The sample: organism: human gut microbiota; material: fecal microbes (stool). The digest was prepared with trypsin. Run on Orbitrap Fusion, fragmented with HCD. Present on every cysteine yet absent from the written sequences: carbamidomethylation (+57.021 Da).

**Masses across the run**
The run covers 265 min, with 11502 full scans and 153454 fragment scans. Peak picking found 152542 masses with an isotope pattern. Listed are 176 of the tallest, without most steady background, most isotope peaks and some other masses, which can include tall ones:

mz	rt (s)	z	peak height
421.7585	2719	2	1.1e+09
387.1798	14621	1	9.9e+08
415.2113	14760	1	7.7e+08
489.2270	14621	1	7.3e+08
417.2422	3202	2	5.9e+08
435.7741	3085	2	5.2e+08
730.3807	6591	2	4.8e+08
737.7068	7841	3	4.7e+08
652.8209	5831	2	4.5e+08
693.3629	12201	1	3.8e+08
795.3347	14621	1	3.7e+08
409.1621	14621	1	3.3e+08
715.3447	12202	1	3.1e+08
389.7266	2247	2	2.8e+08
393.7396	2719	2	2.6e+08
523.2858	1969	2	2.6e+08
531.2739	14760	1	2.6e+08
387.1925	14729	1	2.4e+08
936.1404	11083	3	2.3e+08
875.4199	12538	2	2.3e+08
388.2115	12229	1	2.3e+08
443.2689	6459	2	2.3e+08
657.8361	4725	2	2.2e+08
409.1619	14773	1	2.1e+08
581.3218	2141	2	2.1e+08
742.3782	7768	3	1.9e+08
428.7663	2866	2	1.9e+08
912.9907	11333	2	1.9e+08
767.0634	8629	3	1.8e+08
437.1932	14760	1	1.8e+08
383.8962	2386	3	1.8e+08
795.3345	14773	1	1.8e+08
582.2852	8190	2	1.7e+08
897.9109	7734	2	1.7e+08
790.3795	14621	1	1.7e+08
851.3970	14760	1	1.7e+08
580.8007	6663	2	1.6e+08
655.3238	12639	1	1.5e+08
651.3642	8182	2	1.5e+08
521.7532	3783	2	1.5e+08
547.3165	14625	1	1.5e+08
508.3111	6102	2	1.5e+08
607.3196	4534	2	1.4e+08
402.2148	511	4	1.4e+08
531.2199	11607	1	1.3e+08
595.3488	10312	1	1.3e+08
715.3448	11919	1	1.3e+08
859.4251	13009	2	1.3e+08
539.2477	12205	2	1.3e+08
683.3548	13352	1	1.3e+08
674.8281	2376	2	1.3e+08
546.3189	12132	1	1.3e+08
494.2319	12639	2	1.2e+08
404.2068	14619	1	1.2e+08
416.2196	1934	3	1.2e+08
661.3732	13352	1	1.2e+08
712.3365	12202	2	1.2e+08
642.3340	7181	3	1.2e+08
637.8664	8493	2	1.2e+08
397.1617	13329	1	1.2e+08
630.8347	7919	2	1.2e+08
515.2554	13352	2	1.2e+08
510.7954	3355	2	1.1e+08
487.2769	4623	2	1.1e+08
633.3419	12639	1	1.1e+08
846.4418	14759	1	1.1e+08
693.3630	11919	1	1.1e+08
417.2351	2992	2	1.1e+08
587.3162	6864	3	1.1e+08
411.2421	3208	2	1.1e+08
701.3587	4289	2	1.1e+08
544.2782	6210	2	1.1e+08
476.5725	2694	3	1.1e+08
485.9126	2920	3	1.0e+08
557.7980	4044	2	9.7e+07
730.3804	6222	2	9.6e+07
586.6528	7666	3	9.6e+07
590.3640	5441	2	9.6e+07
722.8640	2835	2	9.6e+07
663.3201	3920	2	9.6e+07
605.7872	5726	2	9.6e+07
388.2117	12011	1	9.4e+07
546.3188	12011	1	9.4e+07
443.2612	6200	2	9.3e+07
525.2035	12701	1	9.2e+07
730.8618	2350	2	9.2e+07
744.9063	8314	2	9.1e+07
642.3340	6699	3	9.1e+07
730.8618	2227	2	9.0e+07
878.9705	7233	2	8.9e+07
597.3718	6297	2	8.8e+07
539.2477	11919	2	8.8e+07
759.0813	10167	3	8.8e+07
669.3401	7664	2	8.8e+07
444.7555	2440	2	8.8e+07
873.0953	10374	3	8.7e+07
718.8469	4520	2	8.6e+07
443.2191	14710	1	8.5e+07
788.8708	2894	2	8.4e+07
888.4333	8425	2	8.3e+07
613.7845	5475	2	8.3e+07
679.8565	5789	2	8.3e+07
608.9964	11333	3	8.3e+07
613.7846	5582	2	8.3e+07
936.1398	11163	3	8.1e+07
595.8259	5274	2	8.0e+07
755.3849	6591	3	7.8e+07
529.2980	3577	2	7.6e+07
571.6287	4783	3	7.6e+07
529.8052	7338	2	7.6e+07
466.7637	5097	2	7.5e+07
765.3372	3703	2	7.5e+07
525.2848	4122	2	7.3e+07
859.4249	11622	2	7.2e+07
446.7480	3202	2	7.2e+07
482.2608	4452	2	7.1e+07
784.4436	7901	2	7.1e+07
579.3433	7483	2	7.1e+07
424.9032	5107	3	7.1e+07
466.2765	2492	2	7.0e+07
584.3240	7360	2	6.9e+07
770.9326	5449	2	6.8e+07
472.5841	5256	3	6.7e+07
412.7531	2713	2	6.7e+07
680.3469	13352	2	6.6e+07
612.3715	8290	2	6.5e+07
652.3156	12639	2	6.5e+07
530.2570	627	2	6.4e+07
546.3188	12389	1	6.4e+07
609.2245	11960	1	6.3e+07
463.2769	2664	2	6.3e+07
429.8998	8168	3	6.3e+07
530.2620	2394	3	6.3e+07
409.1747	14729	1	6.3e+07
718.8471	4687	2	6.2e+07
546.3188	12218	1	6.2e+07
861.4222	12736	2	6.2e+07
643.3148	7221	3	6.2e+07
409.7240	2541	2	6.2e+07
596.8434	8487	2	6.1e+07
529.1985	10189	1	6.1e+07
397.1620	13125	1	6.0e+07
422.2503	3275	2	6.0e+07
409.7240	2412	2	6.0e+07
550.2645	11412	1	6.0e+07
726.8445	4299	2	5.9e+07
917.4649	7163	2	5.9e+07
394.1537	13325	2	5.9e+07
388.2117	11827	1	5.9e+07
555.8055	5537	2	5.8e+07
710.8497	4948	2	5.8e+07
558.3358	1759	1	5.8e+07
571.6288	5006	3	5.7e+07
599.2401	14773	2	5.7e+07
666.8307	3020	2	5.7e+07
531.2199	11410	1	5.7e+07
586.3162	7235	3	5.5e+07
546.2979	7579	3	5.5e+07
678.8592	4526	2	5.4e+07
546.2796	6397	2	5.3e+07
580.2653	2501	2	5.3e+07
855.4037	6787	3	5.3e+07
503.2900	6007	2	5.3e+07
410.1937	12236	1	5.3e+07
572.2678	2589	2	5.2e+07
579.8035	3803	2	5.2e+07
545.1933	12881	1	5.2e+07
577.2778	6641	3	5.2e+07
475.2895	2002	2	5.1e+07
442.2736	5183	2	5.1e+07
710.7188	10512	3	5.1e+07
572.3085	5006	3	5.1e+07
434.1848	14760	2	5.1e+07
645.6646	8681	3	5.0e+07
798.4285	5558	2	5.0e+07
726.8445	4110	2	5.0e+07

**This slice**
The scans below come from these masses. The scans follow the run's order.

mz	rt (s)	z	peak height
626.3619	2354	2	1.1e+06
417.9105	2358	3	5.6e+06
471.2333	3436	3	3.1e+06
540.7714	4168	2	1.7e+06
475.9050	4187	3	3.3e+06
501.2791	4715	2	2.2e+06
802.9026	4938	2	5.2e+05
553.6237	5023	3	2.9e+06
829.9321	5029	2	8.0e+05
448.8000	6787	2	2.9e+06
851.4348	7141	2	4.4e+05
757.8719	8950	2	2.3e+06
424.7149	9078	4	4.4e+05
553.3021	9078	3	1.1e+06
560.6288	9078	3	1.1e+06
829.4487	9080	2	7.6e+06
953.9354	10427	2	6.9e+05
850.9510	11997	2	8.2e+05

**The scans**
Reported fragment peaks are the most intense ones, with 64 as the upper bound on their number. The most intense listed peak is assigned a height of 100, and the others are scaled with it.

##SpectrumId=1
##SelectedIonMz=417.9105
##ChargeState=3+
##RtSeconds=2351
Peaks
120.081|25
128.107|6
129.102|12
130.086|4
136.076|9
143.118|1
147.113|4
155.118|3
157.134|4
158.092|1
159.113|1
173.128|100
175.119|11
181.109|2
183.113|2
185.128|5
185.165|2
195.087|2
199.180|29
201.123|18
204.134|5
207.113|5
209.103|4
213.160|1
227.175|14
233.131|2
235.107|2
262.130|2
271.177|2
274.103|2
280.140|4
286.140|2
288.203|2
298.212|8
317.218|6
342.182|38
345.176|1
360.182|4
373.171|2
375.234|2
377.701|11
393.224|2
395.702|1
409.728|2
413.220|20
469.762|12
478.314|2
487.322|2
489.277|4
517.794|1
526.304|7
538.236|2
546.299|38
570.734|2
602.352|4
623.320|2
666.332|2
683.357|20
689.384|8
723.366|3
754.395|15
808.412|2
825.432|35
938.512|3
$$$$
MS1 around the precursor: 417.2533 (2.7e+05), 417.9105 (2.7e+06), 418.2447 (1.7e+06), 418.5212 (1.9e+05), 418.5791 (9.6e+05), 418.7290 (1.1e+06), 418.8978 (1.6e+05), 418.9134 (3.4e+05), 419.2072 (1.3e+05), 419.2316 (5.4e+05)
Top candidate: TVLIAAHGNSLR (secure, 99%)
Fragment annotation: y1 +R 175.119 | y2 +L 288.203 | y3 +S 375.234 | y4 +N 489.277 | y5 +G 546.299 | y6 +H 683.357 | y6^2 342.182 | y7 +A 754.395 | y7^2 377.701 | y8 +A 825.432 | y8^2 413.220 | y9 +I 938.512 | y9^2 469.762 | y10^2 +L 526.304 | b2 +TV 201.123 | y1-NH3 158.092 | y2-NH3 271.177 | y6-NH3 666.332 | y8-NH3 808.412 | y10-NH3^2 517.794 | b2-H2O 183.113 | a2 173.128 | int. IA-CO 157.134 | int. AH-CO 181.109 | int. IA 185.128 | int. VL-CO 185.165 | int. HG 195.087 | int. LI-CO 199.180 | int. AH 209.103 | int. VL 213.160 | int. LI 227.175 | int. AAH 280.140 | int. LIA 298.212 | int. IAAH 393.224

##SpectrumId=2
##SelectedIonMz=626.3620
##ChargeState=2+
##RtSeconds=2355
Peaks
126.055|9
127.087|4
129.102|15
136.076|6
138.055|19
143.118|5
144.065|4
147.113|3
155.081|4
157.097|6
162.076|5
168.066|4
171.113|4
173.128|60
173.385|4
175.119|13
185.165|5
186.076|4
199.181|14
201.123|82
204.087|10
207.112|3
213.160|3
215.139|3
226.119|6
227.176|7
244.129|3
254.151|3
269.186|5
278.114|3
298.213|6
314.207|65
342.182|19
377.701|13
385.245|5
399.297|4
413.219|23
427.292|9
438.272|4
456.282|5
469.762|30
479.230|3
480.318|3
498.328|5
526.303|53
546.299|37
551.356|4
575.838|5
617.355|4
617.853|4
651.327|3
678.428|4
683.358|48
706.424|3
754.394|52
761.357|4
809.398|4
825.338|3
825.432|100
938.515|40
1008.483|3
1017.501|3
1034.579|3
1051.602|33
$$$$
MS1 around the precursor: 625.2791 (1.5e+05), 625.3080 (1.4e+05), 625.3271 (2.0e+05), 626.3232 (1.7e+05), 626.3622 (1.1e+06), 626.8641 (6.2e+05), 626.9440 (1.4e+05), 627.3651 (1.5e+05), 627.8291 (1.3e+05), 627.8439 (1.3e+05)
The same neutral mass as scan 1, at another charge and at about the same time. Shared peaks include that scan's y6^2, y7, y7^2, y8, y8^2, y9, y9^2 and y10^2.
Top candidate: TVLIAAHGNSLR (secure, 99%)
Fragment annotation: y1 +R 175.119 | y5 546.299 | y6 +H 683.358 | y6^2 342.182 | y7 +A 754.394 | y7^2 377.701 | y8 +A 825.432 | y8^2 413.219 | y9 +I 938.515 | y9^2 469.762 | y10 +L 1051.602 | y10^2 526.303 | y11^2 +V 575.838 | b2 +TV 201.123 | b3 +L 314.207 | b4 +I 427.292 | b5 +A 498.328 | b7 +AH 706.424 | y10-NH3 1034.579 | b5-H2O 480.318 | b6-H2O 551.356 | a2 173.128 | a4 399.297 | a7 678.428 | p-H2O^2 617.355 | p-NH3^2 617.853 | int. VL-CO 185.165 | int. LI-CO 199.181 | int. VL 213.160 | int. LI 227.176 | int. LIA 298.213

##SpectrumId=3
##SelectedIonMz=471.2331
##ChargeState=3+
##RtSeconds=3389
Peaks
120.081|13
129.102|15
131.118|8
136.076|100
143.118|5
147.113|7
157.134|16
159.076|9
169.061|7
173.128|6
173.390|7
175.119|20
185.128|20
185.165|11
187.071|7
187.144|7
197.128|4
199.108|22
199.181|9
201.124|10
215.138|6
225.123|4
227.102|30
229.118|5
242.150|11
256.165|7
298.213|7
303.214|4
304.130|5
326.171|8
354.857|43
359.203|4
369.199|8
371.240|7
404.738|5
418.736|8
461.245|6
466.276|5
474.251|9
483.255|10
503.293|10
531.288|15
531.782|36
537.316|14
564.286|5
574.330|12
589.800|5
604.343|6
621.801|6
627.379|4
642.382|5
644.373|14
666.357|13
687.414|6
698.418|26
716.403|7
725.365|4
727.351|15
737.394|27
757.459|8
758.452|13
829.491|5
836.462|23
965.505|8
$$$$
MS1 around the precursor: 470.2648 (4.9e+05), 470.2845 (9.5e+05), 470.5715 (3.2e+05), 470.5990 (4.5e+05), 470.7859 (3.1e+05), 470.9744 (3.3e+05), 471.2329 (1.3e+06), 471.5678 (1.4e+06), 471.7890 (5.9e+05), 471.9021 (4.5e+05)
Top candidate: EGYPEVAEAYKR (secure, 99%)
Fragment annotation: y1 +R 175.119 | y2 +K 303.214 | y3 +Y 466.276 | y4 +A 537.316 | y5 +E 666.357 | y6 +A 737.394 | y6^2 369.199 | y7 +V 836.462 | y7^2 418.736 | y8 +E 965.505 | y8^2 483.255 | y9^2 +P 531.782 | y9^3 354.857 | b2 +EG 187.071 | y8-H2O^2 474.251 | b2-H2O 169.061 | a2 159.076 | int. PEV 326.171 | Imm-Y 136.076

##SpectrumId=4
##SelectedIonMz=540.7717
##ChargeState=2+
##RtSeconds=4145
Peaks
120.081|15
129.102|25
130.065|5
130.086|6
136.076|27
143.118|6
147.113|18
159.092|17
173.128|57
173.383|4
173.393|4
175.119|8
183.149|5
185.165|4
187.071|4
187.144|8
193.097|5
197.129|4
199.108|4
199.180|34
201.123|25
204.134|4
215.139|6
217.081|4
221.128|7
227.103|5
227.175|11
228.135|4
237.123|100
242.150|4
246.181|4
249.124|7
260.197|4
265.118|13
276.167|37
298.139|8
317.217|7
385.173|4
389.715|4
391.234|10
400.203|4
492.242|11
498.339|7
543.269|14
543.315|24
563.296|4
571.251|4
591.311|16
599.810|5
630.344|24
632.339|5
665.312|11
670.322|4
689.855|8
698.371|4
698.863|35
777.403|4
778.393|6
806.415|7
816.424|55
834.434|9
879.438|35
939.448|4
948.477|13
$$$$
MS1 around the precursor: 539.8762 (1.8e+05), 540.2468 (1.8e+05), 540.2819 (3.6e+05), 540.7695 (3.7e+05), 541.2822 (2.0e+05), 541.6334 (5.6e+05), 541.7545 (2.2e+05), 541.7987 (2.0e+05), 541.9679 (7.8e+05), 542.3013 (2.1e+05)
Top candidate: TYWSPEAVK (probable, 90%)
Fragment annotation: y1 +K 147.113 | y2 +V 246.181 | y3 +A 317.217 | y5 +PE 543.315 | y6 +S 630.344 | y7 +W 816.424 | b2 +TY 265.118 | y1-H2O 129.102 | y1-NH3 130.086 | y7-NH3^2 400.203 | a2 237.123 | int. PEA 298.139 | int. SPEA 385.173 | Imm-Y 136.076 | Imm-W 159.092
Likely also present: ILPTLHNGSVVTDTR [z=3] - y1 175.119 | b2 227.175 | y2 276.167 | y4 492.242 | y5 591.311 | y8 834.434 | y9 948.477

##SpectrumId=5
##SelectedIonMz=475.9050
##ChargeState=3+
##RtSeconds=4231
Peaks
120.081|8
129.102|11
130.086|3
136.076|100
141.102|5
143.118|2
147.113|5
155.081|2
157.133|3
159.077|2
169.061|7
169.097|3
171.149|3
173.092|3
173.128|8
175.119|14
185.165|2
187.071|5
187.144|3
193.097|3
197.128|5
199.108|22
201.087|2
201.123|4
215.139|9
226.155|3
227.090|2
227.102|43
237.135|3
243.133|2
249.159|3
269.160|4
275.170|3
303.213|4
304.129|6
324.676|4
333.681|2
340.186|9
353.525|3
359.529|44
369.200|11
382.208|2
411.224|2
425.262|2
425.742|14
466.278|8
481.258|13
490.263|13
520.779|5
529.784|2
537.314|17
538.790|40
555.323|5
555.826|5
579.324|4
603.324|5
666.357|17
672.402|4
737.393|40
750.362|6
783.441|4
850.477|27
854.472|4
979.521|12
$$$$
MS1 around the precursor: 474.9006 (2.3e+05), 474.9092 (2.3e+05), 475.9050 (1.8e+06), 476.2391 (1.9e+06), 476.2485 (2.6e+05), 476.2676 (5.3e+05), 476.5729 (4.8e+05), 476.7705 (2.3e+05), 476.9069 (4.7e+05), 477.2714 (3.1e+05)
Top candidate: no peptide assigned

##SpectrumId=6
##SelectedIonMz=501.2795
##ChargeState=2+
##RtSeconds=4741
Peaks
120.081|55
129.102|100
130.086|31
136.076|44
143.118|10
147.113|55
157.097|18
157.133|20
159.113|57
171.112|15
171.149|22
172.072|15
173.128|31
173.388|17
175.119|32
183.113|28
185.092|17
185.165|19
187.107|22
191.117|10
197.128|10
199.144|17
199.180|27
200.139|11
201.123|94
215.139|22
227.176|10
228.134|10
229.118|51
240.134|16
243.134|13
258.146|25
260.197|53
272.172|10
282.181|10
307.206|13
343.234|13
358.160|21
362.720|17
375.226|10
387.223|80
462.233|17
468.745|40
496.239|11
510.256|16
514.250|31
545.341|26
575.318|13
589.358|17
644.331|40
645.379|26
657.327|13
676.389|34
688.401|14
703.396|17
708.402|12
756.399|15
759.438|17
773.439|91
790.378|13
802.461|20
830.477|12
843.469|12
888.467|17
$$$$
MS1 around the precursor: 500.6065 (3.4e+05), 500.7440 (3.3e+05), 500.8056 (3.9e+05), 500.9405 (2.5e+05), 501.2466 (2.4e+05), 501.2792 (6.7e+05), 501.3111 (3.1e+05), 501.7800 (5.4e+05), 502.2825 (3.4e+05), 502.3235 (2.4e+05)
Top candidate: IDPSTLDLK (secure, 99%)
Fragment annotation: y1 +K 147.113 | y2 +L 260.197 | y3 +D 375.226 | y5 +TL 589.358 | y6 +S 676.389 | y7 +P 773.439 | y7^2 387.223 | y8 +D 888.467 | b2 +ID 229.118 | b5 +PST 514.250 | y1-H2O 129.102 | y1-NH3 130.086 | b5-H2O 496.239 | a2 201.123

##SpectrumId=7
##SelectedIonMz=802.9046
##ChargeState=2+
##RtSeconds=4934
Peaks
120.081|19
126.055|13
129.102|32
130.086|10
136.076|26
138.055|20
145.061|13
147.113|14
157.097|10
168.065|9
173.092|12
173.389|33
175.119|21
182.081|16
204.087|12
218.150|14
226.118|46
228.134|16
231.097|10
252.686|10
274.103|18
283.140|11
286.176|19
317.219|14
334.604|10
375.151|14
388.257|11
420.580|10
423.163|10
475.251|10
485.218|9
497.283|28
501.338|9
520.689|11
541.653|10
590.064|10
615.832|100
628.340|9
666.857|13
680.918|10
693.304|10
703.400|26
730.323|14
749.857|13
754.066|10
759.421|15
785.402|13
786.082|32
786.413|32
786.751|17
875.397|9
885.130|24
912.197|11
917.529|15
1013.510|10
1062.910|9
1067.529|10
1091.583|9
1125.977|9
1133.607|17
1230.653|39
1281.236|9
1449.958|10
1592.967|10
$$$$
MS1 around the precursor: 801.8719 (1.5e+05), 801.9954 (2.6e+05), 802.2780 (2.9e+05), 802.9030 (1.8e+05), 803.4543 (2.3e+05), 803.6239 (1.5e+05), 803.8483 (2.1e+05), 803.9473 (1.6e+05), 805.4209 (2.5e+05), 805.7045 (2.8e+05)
Top candidate: SGETPDTTISDLAVAK (secure, 99%)
Fragment annotation: y1 +K 147.113 | y2 +A 218.150 | y3 +V 317.219 | y4 +A 388.257 | y5 +L 501.338 | y7 +SD 703.400 | y9 +TI 917.529 | y11 +DT 1133.607 | y12 +P 1230.653 | y12^2 615.832 | b2 +SG 145.061 | b3 +E 274.103 | b4 +T 375.151 | y1-H2O 129.102 | y1-NH3 130.086

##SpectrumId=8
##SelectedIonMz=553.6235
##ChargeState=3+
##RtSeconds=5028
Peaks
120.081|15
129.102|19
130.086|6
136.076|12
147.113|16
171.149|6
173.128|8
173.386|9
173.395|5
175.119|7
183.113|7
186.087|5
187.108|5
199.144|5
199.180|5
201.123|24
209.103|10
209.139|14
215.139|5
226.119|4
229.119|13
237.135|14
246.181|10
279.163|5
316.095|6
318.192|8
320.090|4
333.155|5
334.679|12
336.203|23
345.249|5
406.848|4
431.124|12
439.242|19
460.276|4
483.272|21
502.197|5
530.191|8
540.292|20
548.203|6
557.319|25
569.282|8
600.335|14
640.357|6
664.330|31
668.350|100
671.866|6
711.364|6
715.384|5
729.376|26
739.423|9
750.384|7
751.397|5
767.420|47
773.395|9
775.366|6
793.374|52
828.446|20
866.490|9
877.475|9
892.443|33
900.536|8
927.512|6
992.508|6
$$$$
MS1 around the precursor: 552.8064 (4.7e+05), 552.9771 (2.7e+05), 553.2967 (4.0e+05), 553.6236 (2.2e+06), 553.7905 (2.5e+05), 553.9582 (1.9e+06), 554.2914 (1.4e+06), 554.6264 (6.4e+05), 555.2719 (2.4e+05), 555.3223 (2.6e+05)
Top candidate: HVVFGQVVEGM(+15.99)DVVK (secure, 99%)
Fragment annotation: y1 +K 147.113 | y2 +V 246.181 | y3 +V 345.249 | y3^2 173.128 | y4 +D 460.276 | y6 +GM(+15.99) 664.330 | y7 +E 793.374 | y8 +V 892.443 | b2 +HV 237.135 | b3 +V 336.203 | b4 +F 483.272 | b5 +G 540.292 | b6 +Q 668.350 | b6^2 334.679 | b7 +V 767.420 | b8 +V 866.490 | y1-H2O 129.102 | y1-NH3 130.086 | y6-CH4SO 600.335 | y7-CH4SO 729.376 | y7-H2O 775.366 | y8-CH4SO 828.446 | y9-CH4SO 927.512 | b3-H2O 318.192 | a2 209.139 | a6 640.357 | a7 739.423 | int. VV-CO 171.149 | int. GQ 186.087 | int. VV 199.144 | int. VE-CO 201.123 | int. VE 229.119 | int. GM(+15.99)D 320.090 | int. FGQ 333.155 | Imm-F 120.081

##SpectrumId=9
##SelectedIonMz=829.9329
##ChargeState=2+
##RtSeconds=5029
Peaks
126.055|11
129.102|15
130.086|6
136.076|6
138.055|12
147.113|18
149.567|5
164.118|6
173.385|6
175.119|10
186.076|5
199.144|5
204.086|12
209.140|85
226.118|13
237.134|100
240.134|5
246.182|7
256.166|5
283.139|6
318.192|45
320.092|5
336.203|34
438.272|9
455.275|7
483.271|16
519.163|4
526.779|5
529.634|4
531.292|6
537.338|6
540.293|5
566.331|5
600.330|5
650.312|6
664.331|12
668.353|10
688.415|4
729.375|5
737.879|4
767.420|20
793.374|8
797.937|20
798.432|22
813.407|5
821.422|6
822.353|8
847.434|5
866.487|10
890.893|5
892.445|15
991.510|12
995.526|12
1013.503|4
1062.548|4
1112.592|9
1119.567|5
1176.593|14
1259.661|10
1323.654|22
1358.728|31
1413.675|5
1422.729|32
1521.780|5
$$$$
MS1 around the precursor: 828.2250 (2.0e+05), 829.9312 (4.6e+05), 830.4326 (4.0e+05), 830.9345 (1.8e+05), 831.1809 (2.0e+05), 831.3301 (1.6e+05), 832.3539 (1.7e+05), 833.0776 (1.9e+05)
The same neutral mass as scan 8, at another charge and at about the same time. Recurring here: scan 8's b6, b7, b8, y1, y2, y6, y7 and y8.
Top candidate: HVVFGQVVEGM(+15.99)DVVK (secure, 99%)
Fragment annotation: y1 +K 147.113 | y2 +V 246.182 | y6 664.331 | y7 +E 793.374 | y8 +V 892.445 | y9 +V 991.510 | y10 +Q 1119.567 | y11 +G 1176.593 | y12 +F 1323.654 | y13 +V 1422.729 | b2 +HV 237.134 | b3 +V 336.203 | b4 +F 483.271 | b5 +G 540.293 | b6 +Q 668.353 | b7 +V 767.420 | b8 +V 866.487 | b9 +E 995.526 | b10^2 +G 526.779 | b13 +M(+15.99)DV 1413.675 | y1-H2O 129.102 | y1-NH3 130.086 | y6-CH4SO 600.330 | y7-CH4SO 729.375 | y11-CH4SO 1112.592 | y12-CH4SO 1259.661 | y13-CH4SO 1358.728 | b3-H2O 318.192 | a2 209.140 | a4 455.275 | p-CH4SO^2 797.937 | p-NH3^2 821.422 | int. VV 199.144 | int. GM(+15.99)D 320.092 | p-CH4SO^2 isotope 798.432

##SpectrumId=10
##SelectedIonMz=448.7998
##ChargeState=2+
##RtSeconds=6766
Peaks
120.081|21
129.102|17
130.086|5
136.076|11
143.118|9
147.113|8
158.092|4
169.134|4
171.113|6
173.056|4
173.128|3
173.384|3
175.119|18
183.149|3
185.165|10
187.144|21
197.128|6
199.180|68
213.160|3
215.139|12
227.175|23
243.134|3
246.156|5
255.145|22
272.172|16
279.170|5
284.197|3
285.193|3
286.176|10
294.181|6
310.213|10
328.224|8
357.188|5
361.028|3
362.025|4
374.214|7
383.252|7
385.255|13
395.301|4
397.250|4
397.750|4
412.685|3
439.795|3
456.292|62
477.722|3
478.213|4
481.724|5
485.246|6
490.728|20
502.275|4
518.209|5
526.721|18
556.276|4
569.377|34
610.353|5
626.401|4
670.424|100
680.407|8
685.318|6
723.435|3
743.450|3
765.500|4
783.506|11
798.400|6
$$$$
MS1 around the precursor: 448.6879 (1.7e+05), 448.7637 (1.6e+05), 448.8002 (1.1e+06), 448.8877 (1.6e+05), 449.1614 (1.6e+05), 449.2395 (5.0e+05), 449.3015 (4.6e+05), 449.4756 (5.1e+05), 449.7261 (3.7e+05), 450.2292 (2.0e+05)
Top candidate: LLTLALPR (secure, 99%)
Fragment annotation: y1 +R 175.119 | y2 +P 272.172 | y3 +L 385.255 | y4 +A 456.292 | y5 +L 569.377 | y5^2 285.193 | y6 +T 670.424 | y7 +L 783.506 | b2 +LL 227.175 | b3 +T 328.224 | y1-NH3 158.092 | y2-NH3 255.145 | y7-H2O 765.500 | y7-H2O^2 383.252 | b3-H2O 310.213 | a2 199.180 | p-H2O^2 439.795 | int. LT-CO 187.144 | int. LT-H2O 197.128 | int. LT 215.139 | int. TLA 286.176

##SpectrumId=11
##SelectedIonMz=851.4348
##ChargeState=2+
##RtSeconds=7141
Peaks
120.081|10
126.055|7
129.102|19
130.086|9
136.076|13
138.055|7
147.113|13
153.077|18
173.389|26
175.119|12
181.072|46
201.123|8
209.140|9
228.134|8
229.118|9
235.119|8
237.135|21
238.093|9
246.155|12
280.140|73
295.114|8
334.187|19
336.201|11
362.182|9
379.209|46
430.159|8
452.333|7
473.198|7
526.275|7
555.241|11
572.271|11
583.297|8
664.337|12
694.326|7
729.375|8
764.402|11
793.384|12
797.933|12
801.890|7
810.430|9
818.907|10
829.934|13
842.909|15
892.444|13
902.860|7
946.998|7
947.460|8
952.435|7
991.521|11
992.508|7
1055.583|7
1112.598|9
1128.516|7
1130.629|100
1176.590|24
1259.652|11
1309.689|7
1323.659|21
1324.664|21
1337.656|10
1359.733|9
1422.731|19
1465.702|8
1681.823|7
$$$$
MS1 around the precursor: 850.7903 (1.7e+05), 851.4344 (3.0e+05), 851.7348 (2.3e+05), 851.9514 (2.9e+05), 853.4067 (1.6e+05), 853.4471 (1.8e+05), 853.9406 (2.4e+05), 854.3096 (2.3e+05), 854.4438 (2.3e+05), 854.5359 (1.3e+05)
Compared with scan 9, the neutral mass is about 43.00 Da heavier. Recurring here: that scan's y1, y6, y8, y9, y11, y12 and y13. Shifted by that mass: that scan's b2 to 280.140, b3 to 379.209, b4 to 526.275, b5 to 583.297, b7 to 810.430.
Top candidate: (+43.01)-HVVFGQVVEGM(+15.99)DVVK (probable, 90%)
Fragment annotation: y1 +K 147.113 | y6 664.337 | y8 +VE 892.444 | y9 +V 991.521 | y11 +GQ 1176.590 | y12 +F 1323.659 | y13 +V 1422.731 | b1 +(+43.01)-H 181.072 | b2 +V 280.140 | b3 +V 379.209 | b4 +F 526.275 | b5 +G 583.297 | b7 +QV 810.430 | y1-H2O 129.102 | y1-NH3 130.086 | y7-CH4SO 729.375 | y11-CH4SO 1112.598 | b6-NH3 694.326 | a1 153.077 | int. VE-CO 201.123 | int. QV 228.134 | int. VE 229.118 | Imm-F 120.081 | y12 isotope 1324.664

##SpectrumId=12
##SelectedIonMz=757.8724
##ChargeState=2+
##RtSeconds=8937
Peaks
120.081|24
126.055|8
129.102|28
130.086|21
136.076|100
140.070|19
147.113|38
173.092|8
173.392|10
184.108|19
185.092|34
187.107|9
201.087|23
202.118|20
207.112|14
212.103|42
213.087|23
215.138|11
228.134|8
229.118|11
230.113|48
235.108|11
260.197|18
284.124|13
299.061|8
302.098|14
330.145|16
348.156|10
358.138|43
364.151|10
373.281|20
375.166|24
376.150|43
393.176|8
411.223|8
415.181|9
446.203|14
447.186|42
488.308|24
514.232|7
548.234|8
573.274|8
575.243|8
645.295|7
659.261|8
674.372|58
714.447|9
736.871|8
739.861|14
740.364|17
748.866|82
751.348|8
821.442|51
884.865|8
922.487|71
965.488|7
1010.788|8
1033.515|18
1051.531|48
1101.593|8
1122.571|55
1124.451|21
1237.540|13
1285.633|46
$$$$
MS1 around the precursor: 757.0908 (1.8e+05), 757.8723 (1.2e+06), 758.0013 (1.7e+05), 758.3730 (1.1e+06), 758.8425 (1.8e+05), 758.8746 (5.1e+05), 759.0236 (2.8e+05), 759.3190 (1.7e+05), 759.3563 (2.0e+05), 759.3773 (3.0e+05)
Top candidate: QTYAETFGEDLLK (secure, 99%)
Fragment annotation: y1 +K 147.113 | y2 +L 260.197 | y3 +L 373.281 | y4 +D 488.308 | y6 +GE 674.372 | y7 +F 821.442 | y7^2 411.223 | y8 +T 922.487 | y9 +E 1051.531 | y10 +A 1122.571 | y11 +Y 1285.633 | b2 +QT 230.113 | b3 +Y 393.176 | y1-H2O 129.102 | y1-NH3 130.086 | y9-H2O 1033.515 | b2-H2O 212.103 | b2-NH3 213.087 | b3-H2O 375.166 | b3-NH3 376.150 | b4-H2O 446.203 | b4-NH3 447.186 | b5-H2O 575.243 | b10-H2O 1124.451 | b11-H2O 1237.540 | a2 202.118 | p-H2O^2 748.866 | int. AE-CO 173.092 | int. AE 201.087 | int. YA-CO 207.112 | int. DL 229.118 | int. YA 235.108 | int. GED 302.098 | int. YAE 364.151 | int. GEDL 415.181 | Imm-F 120.081 | Imm-Y 136.076

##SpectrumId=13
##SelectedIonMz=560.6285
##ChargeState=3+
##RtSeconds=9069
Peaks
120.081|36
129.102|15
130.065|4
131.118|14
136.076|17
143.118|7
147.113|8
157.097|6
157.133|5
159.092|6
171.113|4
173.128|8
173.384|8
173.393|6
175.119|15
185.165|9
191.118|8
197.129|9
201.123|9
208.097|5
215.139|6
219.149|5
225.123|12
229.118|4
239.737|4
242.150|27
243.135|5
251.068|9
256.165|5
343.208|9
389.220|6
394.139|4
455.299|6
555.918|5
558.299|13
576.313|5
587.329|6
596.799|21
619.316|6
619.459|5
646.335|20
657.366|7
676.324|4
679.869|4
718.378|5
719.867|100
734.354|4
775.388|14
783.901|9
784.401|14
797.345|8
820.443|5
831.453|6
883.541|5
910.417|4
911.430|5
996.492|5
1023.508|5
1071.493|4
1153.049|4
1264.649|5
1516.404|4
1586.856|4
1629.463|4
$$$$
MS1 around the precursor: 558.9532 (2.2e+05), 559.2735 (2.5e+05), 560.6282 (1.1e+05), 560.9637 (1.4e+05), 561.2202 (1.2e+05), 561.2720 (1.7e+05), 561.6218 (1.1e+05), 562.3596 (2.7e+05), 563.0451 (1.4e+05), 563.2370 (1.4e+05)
Top candidate: LQFVGDDLLVTNPAR plus a sodium ion in place of a proton (+21.982 Da), site not determined (probable, 90%)
Fragment annotation: y1 +R 175.119 | y3 +PA 343.208 | y5 +TN 558.299 | y6 +V 657.366 | y8 +LL 883.541 | y11^2 +GD(+21.98)D 596.799 | y12^2 +V 646.335 | y13^2 +F 719.867 | y14^2 +Q 783.901 | b2 +LQ 242.150 | b3 +F 389.220 | b7 797.345 | b9 +LL 1023.508 | y14-NH3^2 775.388 | b2-NH3 225.123 | int. VG-CO 129.102 | int. VG 157.097 | int. VT-CO 173.128 | int. VT 201.123 | int. DL 229.118 | Imm-F 120.081 | y14^2 isotope 784.401

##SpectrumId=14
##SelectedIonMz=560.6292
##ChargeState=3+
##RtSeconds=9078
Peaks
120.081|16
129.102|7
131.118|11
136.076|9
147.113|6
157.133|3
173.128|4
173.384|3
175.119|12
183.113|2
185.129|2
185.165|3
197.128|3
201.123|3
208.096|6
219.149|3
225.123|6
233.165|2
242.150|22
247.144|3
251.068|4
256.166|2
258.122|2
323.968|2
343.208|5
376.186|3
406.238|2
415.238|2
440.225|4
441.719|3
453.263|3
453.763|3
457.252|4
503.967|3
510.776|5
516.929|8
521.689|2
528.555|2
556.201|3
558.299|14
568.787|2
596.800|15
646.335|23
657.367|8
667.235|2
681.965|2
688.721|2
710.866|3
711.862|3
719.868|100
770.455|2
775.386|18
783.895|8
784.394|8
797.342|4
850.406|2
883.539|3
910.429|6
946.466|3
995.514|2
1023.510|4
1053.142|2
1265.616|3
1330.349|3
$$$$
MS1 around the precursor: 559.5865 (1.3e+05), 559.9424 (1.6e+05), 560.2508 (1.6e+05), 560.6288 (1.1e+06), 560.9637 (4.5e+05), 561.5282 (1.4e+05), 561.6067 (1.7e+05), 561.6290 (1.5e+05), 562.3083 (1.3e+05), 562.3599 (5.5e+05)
Same precursor as scan 13 and at about the same time. A modification may sit on another residue here, which would move the fragments between the two sites. Shared peaks include scan 13's y3, y5, y6, y8, y11^2, y12^2, y13^2 and y14^2.
Top candidate: LQFVGDDLLVTNPAR plus a sodium ion in place of a proton (+21.982 Da), site not determined (probable, 90%)
Fragment annotation: y1 +R 175.119 | y3 +PA 343.208 | y4 +N 457.252 | y5 +T 558.299 | y6 +V 657.367 | y7 +L 770.455 | y8 +L 883.539 | y9^2 +D(+21.98) 510.776 | y11^2 +GD 596.800 | y12^2 +V 646.335 | y13^2 +F 719.868 | y14^2 +Q 783.895 | b2 +LQ 242.150 | b7 797.342 | b8 +L 910.429 | b9 +L 1023.510 | y4-NH3 440.225 | y13-H2O^2 710.866 | y14-NH3^2 775.386 | b2-NH3 225.123 | a9 995.514 | int. VT-CO 173.128 | int. VT-H2O 183.113 | int. VT 201.123 | int. FV-CO 219.149 | int. FV 247.144 | Imm-F 120.081 | y14^2 isotope 784.394

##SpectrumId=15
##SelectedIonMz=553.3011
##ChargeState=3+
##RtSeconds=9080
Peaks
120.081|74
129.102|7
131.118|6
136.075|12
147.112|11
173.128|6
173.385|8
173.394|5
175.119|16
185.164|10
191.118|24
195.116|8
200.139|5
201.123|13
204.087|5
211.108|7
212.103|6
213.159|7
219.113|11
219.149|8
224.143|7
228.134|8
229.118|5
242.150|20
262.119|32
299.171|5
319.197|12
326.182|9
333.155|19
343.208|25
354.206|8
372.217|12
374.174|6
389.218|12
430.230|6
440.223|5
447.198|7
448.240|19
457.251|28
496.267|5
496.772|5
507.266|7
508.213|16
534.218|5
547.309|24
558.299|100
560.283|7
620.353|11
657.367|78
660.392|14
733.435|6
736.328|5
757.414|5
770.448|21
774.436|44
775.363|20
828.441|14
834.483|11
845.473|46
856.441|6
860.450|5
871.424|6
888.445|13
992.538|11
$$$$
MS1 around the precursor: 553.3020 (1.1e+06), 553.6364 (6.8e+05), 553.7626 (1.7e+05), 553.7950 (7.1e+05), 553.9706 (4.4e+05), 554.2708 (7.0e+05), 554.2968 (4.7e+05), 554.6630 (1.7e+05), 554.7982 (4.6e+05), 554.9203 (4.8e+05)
Relative to scan 13, the neutral mass is about 21.98 Da lighter. Recurring here: that scan's b2, b3, y1, y3, y5 and y6. Moved by the same mass: scan 13's b7 to 775.363.
Top candidate: LQFVGDDLLVTNPAR (secure, 99%)
Fragment annotation: y1 +R 175.119 | y3 +PA 343.208 | y4 +N 457.251 | y5 +T 558.299 | y6 +V 657.367 | y7 +L 770.448 | b2 +LQ 242.150 | b3 +F 389.218 | b7 775.363 | b8 +L 888.445 | y3-NH3 326.182 | y4-NH3 440.223 | b8-NH3 871.424 | a8 860.450 | int. VT-CO 173.128 | int. LV-CO 185.164 | int. VT 201.123 | int. NP 212.103 | int. LV 213.159 | int. DL 229.118 | Imm-F 120.081

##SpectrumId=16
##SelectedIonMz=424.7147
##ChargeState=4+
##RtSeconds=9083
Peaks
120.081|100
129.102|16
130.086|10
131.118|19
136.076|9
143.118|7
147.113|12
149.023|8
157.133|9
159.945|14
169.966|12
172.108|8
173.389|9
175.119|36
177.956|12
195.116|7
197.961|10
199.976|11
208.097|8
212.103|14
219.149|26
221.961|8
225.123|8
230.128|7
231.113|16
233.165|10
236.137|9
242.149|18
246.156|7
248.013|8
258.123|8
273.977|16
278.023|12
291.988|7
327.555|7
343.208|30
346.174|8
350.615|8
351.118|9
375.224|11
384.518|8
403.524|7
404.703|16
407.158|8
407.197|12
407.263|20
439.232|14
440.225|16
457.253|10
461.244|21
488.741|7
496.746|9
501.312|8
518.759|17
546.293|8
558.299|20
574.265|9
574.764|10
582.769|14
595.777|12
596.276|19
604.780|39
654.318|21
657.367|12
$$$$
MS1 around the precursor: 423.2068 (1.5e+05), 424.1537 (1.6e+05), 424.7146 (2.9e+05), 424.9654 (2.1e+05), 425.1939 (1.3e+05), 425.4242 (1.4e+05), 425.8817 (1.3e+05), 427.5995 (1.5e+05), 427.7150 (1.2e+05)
Top candidate: unidentified

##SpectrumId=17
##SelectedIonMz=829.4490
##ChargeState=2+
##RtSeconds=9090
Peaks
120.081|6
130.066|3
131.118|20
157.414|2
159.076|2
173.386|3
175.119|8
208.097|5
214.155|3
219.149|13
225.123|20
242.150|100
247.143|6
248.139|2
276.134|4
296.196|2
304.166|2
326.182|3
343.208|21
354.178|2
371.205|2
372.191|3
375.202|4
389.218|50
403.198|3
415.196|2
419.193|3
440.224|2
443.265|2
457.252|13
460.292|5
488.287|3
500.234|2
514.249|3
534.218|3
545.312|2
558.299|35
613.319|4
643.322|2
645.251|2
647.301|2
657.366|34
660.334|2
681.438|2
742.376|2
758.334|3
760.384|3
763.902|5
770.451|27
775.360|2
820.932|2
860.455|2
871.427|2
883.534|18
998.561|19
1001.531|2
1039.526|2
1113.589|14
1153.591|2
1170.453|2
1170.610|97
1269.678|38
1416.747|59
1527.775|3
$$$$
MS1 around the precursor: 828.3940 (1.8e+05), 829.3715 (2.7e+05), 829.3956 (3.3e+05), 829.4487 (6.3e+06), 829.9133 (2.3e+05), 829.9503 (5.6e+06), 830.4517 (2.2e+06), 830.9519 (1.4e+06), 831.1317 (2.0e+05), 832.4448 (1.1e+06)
The same neutral mass as scan 15, at another charge and at about the same time. Shared peaks include scan 15's b3, b7, y1, y3, y4, y5, y6 and y7.
Top candidate: LQFVGDDLLVTNPAR (secure, 99%)
Fragment annotation: y1 +R 175.119 | y3 +PA 343.208 | y4 +N 457.252 | y5 +T 558.299 | y6 +V 657.366 | y7 +L 770.451 | y8 +L 883.534 | y9 +D 998.561 | y10 +D 1113.589 | y11 +G 1170.610 | y12 +V 1269.678 | y13 +F 1416.747 | b2 +LQ 242.150 | b3 +F 389.218 | b4 +V 488.287 | b5 +G 545.312 | b6 +D 660.334 | b7 +D 775.360 | b9 +LL 1001.531 | y3-NH3 326.182 | y4-NH3 440.224 | y11-NH3 1153.591 | y14-NH3 1527.775 | y14-H2O^2 763.902 | b2-NH3 225.123 | b3-H2O 371.205 | b3-NH3 372.191 | b7-NH3 758.334 | b8-NH3 871.427 | a2 214.155 | a4 460.292 | p-NH3^2 820.932 | int. FV-CO 219.149 | int. FV 247.143 | int. QF-CO 248.139 | int. QF 276.134 | int. FVG 304.166 | int. QFV 375.202 | int. FVGD 419.193 | Imm-F 120.081

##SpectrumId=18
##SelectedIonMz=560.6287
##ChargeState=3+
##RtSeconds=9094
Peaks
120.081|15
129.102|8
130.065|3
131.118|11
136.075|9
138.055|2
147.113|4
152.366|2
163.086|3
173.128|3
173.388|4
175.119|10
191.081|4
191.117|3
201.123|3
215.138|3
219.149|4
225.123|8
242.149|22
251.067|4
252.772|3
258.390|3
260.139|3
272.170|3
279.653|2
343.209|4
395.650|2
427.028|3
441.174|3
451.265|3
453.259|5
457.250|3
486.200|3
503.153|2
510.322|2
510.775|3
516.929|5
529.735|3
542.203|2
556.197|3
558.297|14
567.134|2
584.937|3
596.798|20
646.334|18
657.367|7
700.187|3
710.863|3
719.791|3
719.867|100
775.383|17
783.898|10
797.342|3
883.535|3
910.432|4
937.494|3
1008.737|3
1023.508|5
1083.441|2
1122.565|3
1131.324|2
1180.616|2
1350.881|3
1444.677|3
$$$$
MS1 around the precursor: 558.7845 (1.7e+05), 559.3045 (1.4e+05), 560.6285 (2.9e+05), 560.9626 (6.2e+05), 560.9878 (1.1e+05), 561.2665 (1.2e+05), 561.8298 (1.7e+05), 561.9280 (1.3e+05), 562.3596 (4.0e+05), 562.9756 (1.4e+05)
Same precursor as scan 13 and at about the same time. A modification may sit on another residue here, which would move the fragments between the two sites. Shared peaks include scan 13's y3, y5, y6, y8, y11^2, y12^2, y13^2 and y14^2.
Top candidate: LQFVGDDLLVTNPAR plus a sodium ion in place of a proton (+21.982 Da), site not determined (probable, 90%)
Fragment annotation: y1 +R 175.119 | y3 +PA 343.209 | y4 +N 457.250 | y5 +T 558.297 | y5^2 279.653 | y6 +V 657.367 | y8 +LL 883.535 | y9^2 +D(+21.98) 510.775 | y11^2 +GD 596.798 | y12^2 +V 646.334 | y13^2 +F 719.867 | y14^2 +Q 783.898 | b2 +LQ 242.149 | b7 797.342 | b8 +L 910.432 | b9 +L 1023.508 | y13-H2O^2 710.863 | y14-NH3^2 775.383 | b2-NH3 225.123 | int. VT-CO 173.128 | int. VT 201.123 | Imm-F 120.081

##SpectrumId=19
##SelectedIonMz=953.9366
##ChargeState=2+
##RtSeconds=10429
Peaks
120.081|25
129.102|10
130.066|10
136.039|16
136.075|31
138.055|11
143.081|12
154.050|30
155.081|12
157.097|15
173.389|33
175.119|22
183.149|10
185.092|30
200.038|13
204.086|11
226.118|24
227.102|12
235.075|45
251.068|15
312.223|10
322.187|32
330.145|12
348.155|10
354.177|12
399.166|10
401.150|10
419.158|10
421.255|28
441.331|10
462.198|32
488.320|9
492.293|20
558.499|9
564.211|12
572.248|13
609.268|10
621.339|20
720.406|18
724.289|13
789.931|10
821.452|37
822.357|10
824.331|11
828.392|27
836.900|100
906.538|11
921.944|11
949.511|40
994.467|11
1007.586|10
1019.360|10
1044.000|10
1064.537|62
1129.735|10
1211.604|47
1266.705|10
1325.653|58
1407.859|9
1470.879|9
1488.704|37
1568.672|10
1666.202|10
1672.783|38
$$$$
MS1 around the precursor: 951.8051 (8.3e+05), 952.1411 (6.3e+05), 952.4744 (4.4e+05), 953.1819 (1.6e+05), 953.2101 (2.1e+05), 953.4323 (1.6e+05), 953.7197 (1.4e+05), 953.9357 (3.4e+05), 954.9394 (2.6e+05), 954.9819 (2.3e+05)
Top candidate: SM(+15.99)PSYNFDQTVEAVFR (secure, 99%)
Fragment annotation: y1 +R 175.119 | y2 +F 322.187 | y3 +V 421.255 | y4 +A 492.293 | y5 +E 621.339 | y6 +V 720.406 | y7 +T 821.452 | y8 +Q 949.511 | y9 +D 1064.537 | y10 +F 1211.604 | y11 +N 1325.653 | y12 +Y 1488.704 | y14 +PS 1672.783 | y14^2 836.900 | b2 +SM(+15.99) 235.075 | b4 +PS 419.158 | y14-NH3^2 828.392 | b4-H2O 401.150 | b5-H2O 564.211 | b14-NH3 1568.672 | int. PS-CO 157.097 | int. PS 185.092 | int. PSY-H2O 330.145 | int. PSY 348.155 | int. PSYN 462.198 | int. PSYNF 609.268 | int. PSYNFD 724.289 | Imm-F 120.081 | Imm-Y 136.075

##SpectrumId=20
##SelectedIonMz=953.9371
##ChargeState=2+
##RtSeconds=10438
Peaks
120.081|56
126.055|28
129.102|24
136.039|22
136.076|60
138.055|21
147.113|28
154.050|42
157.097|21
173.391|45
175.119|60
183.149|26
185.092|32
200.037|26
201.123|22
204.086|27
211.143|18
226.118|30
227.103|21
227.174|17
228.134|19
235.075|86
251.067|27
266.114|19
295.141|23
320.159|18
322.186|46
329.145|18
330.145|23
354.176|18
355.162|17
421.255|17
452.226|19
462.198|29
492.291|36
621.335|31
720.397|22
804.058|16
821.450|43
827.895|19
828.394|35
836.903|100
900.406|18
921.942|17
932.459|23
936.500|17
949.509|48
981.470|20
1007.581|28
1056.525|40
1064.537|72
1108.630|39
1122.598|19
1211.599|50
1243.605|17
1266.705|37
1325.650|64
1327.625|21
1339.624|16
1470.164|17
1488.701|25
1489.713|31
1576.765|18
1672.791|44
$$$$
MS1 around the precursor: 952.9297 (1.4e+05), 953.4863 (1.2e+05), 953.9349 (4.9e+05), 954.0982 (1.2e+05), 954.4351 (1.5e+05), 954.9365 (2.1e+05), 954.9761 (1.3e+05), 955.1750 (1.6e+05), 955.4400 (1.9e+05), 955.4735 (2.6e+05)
The same precursor as scan 19 and at about the same time. Shared peaks include scan 19's y7, y8, y9, y10, y11, y12, y14 and y14^2.
Top candidate: SM(+15.99)PSYNFDQTVEAVFR (secure, 99%)
Fragment annotation: y1 +R 175.119 | y2 +F 322.186 | y3 +V 421.255 | y4 +A 492.291 | y5 +E 621.335 | y6 +V 720.397 | y7 +T 821.450 | y8 +Q 949.509 | y9 +D 1064.537 | y10 +F 1211.599 | y11 +N 1325.650 | y12 +Y 1488.701 | y14 +PS 1672.791 | y14^2 836.903 | b2 +SM(+15.99) 235.075 | y14-H2O^2 827.895 | y14-NH3^2 828.394 | b4-CH4SO 355.162 | int. PS-CO 157.097 | int. PS 185.092 | int. TV 201.123 | int. PSYN 462.198 | Imm-F 120.081 | Imm-Y 136.076 | y12 isotope 1489.713

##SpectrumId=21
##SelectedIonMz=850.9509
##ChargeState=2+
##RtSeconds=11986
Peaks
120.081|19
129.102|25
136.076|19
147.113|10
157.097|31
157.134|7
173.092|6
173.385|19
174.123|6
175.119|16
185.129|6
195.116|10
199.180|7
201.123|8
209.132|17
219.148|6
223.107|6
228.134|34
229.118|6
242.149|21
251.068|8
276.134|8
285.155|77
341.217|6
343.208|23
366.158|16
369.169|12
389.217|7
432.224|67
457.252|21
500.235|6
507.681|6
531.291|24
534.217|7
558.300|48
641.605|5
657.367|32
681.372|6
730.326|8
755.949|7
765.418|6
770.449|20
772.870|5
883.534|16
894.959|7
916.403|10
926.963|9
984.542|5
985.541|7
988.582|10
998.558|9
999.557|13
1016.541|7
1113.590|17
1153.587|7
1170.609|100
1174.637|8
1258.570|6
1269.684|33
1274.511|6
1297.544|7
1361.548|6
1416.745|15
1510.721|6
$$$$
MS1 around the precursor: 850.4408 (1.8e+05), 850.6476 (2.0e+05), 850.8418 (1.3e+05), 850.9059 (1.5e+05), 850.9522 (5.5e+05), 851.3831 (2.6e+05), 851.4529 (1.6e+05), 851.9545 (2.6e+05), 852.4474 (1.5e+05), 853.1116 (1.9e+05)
Relative to scan 17, this peptide measures about 43.00 Da heavier. The peaks in common include scan 17's y6, y7, y8, y9, y10, y11, y12 and y13. Moved by the same mass: that scan's b2 to 285.155, b3 to 432.224, b4 to 531.291.
Top candidate: (+43.01)-LQFVGDDLLVTNPAR (probable, 90%)
Fragment annotation: y1 +R 175.119 | y3 +PA 343.208 | y4 +N 457.252 | y5 +T 558.300 | y6 +V 657.367 | y7 +L 770.449 | y8 +L 883.534 | y9 +D 998.558 | y10 +D 1113.590 | y11 +G 1170.609 | y12 +V 1269.684 | y13 +F 1416.745 | b1 +(+43.01)-L 157.097 | b2 +Q 285.155 | b3 +F 432.224 | b4 +V 531.291 | y11-NH3 1153.587 | a1 129.102 | int. VT 201.123 | int. DL 229.118 | int. QF 276.134 | Imm-F 120.081

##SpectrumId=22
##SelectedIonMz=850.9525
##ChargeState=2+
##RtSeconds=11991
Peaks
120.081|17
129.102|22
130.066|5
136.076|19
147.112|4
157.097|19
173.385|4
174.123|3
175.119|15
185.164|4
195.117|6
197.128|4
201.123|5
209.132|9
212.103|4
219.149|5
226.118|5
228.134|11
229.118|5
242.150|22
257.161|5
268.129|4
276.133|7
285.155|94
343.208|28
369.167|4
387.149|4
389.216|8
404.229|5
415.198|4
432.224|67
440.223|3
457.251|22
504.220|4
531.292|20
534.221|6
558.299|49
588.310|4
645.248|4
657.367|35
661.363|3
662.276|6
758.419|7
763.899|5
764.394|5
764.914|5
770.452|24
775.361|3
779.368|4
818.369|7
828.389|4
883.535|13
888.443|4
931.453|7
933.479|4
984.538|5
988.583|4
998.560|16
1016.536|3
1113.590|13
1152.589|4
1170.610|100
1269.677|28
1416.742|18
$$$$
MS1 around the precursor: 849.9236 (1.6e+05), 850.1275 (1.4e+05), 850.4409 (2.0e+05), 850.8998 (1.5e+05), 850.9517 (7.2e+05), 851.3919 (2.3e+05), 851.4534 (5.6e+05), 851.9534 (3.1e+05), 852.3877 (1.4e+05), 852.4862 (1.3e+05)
The same precursor as scan 21 and at about the same time. The peaks in common include that scan's y6, y7, y8, y9, y10, y11, y12 and y13.
Top candidate: (+43.01)-LQFVGDDLLVTNPAR (probable, 90%)
Fragment annotation: y1 +R 175.119 | y3 +PA 343.208 | y4 +N 457.251 | y5 +T 558.299 | y6 +V 657.367 | y7 +L 770.452 | y8 +L 883.535 | y9 +D 998.560 | y10 +D 1113.590 | y11 +G 1170.610 | y12 +V 1269.677 | y13 +F 1416.742 | b1 +(+43.01)-L 157.097 | b2 +Q 285.155 | b3 +F 432.224 | b4 +V 531.292 | b5 +G 588.310 | b7 +DD 818.369 | b8 +L 931.453 | y4-NH3 440.223 | y11-H2O 1152.589 | y14-H2O^2 763.899 | y14-NH3^2 764.394 | b2-NH3 268.129 | b3-NH3 415.198 | a1 129.102 | a2 257.161 | a3 404.229 | int. VT 201.123 | int. NP 212.103 | int. DL 229.118 | int. QF 276.133 | int. VGDD 387.149 | Imm-F 120.081

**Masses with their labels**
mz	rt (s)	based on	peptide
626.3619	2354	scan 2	TVLIAAHGNSLR
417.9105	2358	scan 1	TVLIAAHGNSLR
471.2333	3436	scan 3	EGYPEVAEAYKR
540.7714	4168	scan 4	TYWSPEAVK
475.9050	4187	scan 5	no label
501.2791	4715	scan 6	IDPSTLDLK
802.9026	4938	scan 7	SGETPDTTISDLAVAK
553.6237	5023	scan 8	HVVFGQVVEGM(+15.99)DVVK
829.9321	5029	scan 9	HVVFGQVVEGM(+15.99)DVVK
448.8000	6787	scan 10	LLTLALPR
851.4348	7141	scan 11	(+43.01)-HVVFGQVVEGM(+15.99)DVVK
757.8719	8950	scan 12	QTYAETFGEDLLK
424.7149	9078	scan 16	no label
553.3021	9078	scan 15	LQFVGDDLLVTNPAR
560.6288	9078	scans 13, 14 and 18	LQFVGDDLLVTNPAR and a sodium ion in place of a proton (+21.982 Da), position not fixed by the fragments
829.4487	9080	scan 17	LQFVGDDLLVTNPAR
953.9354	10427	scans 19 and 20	SM(+15.99)PSYNFDQTVEAVFR
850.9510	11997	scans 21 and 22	(+43.01)-LQFVGDDLLVTNPAR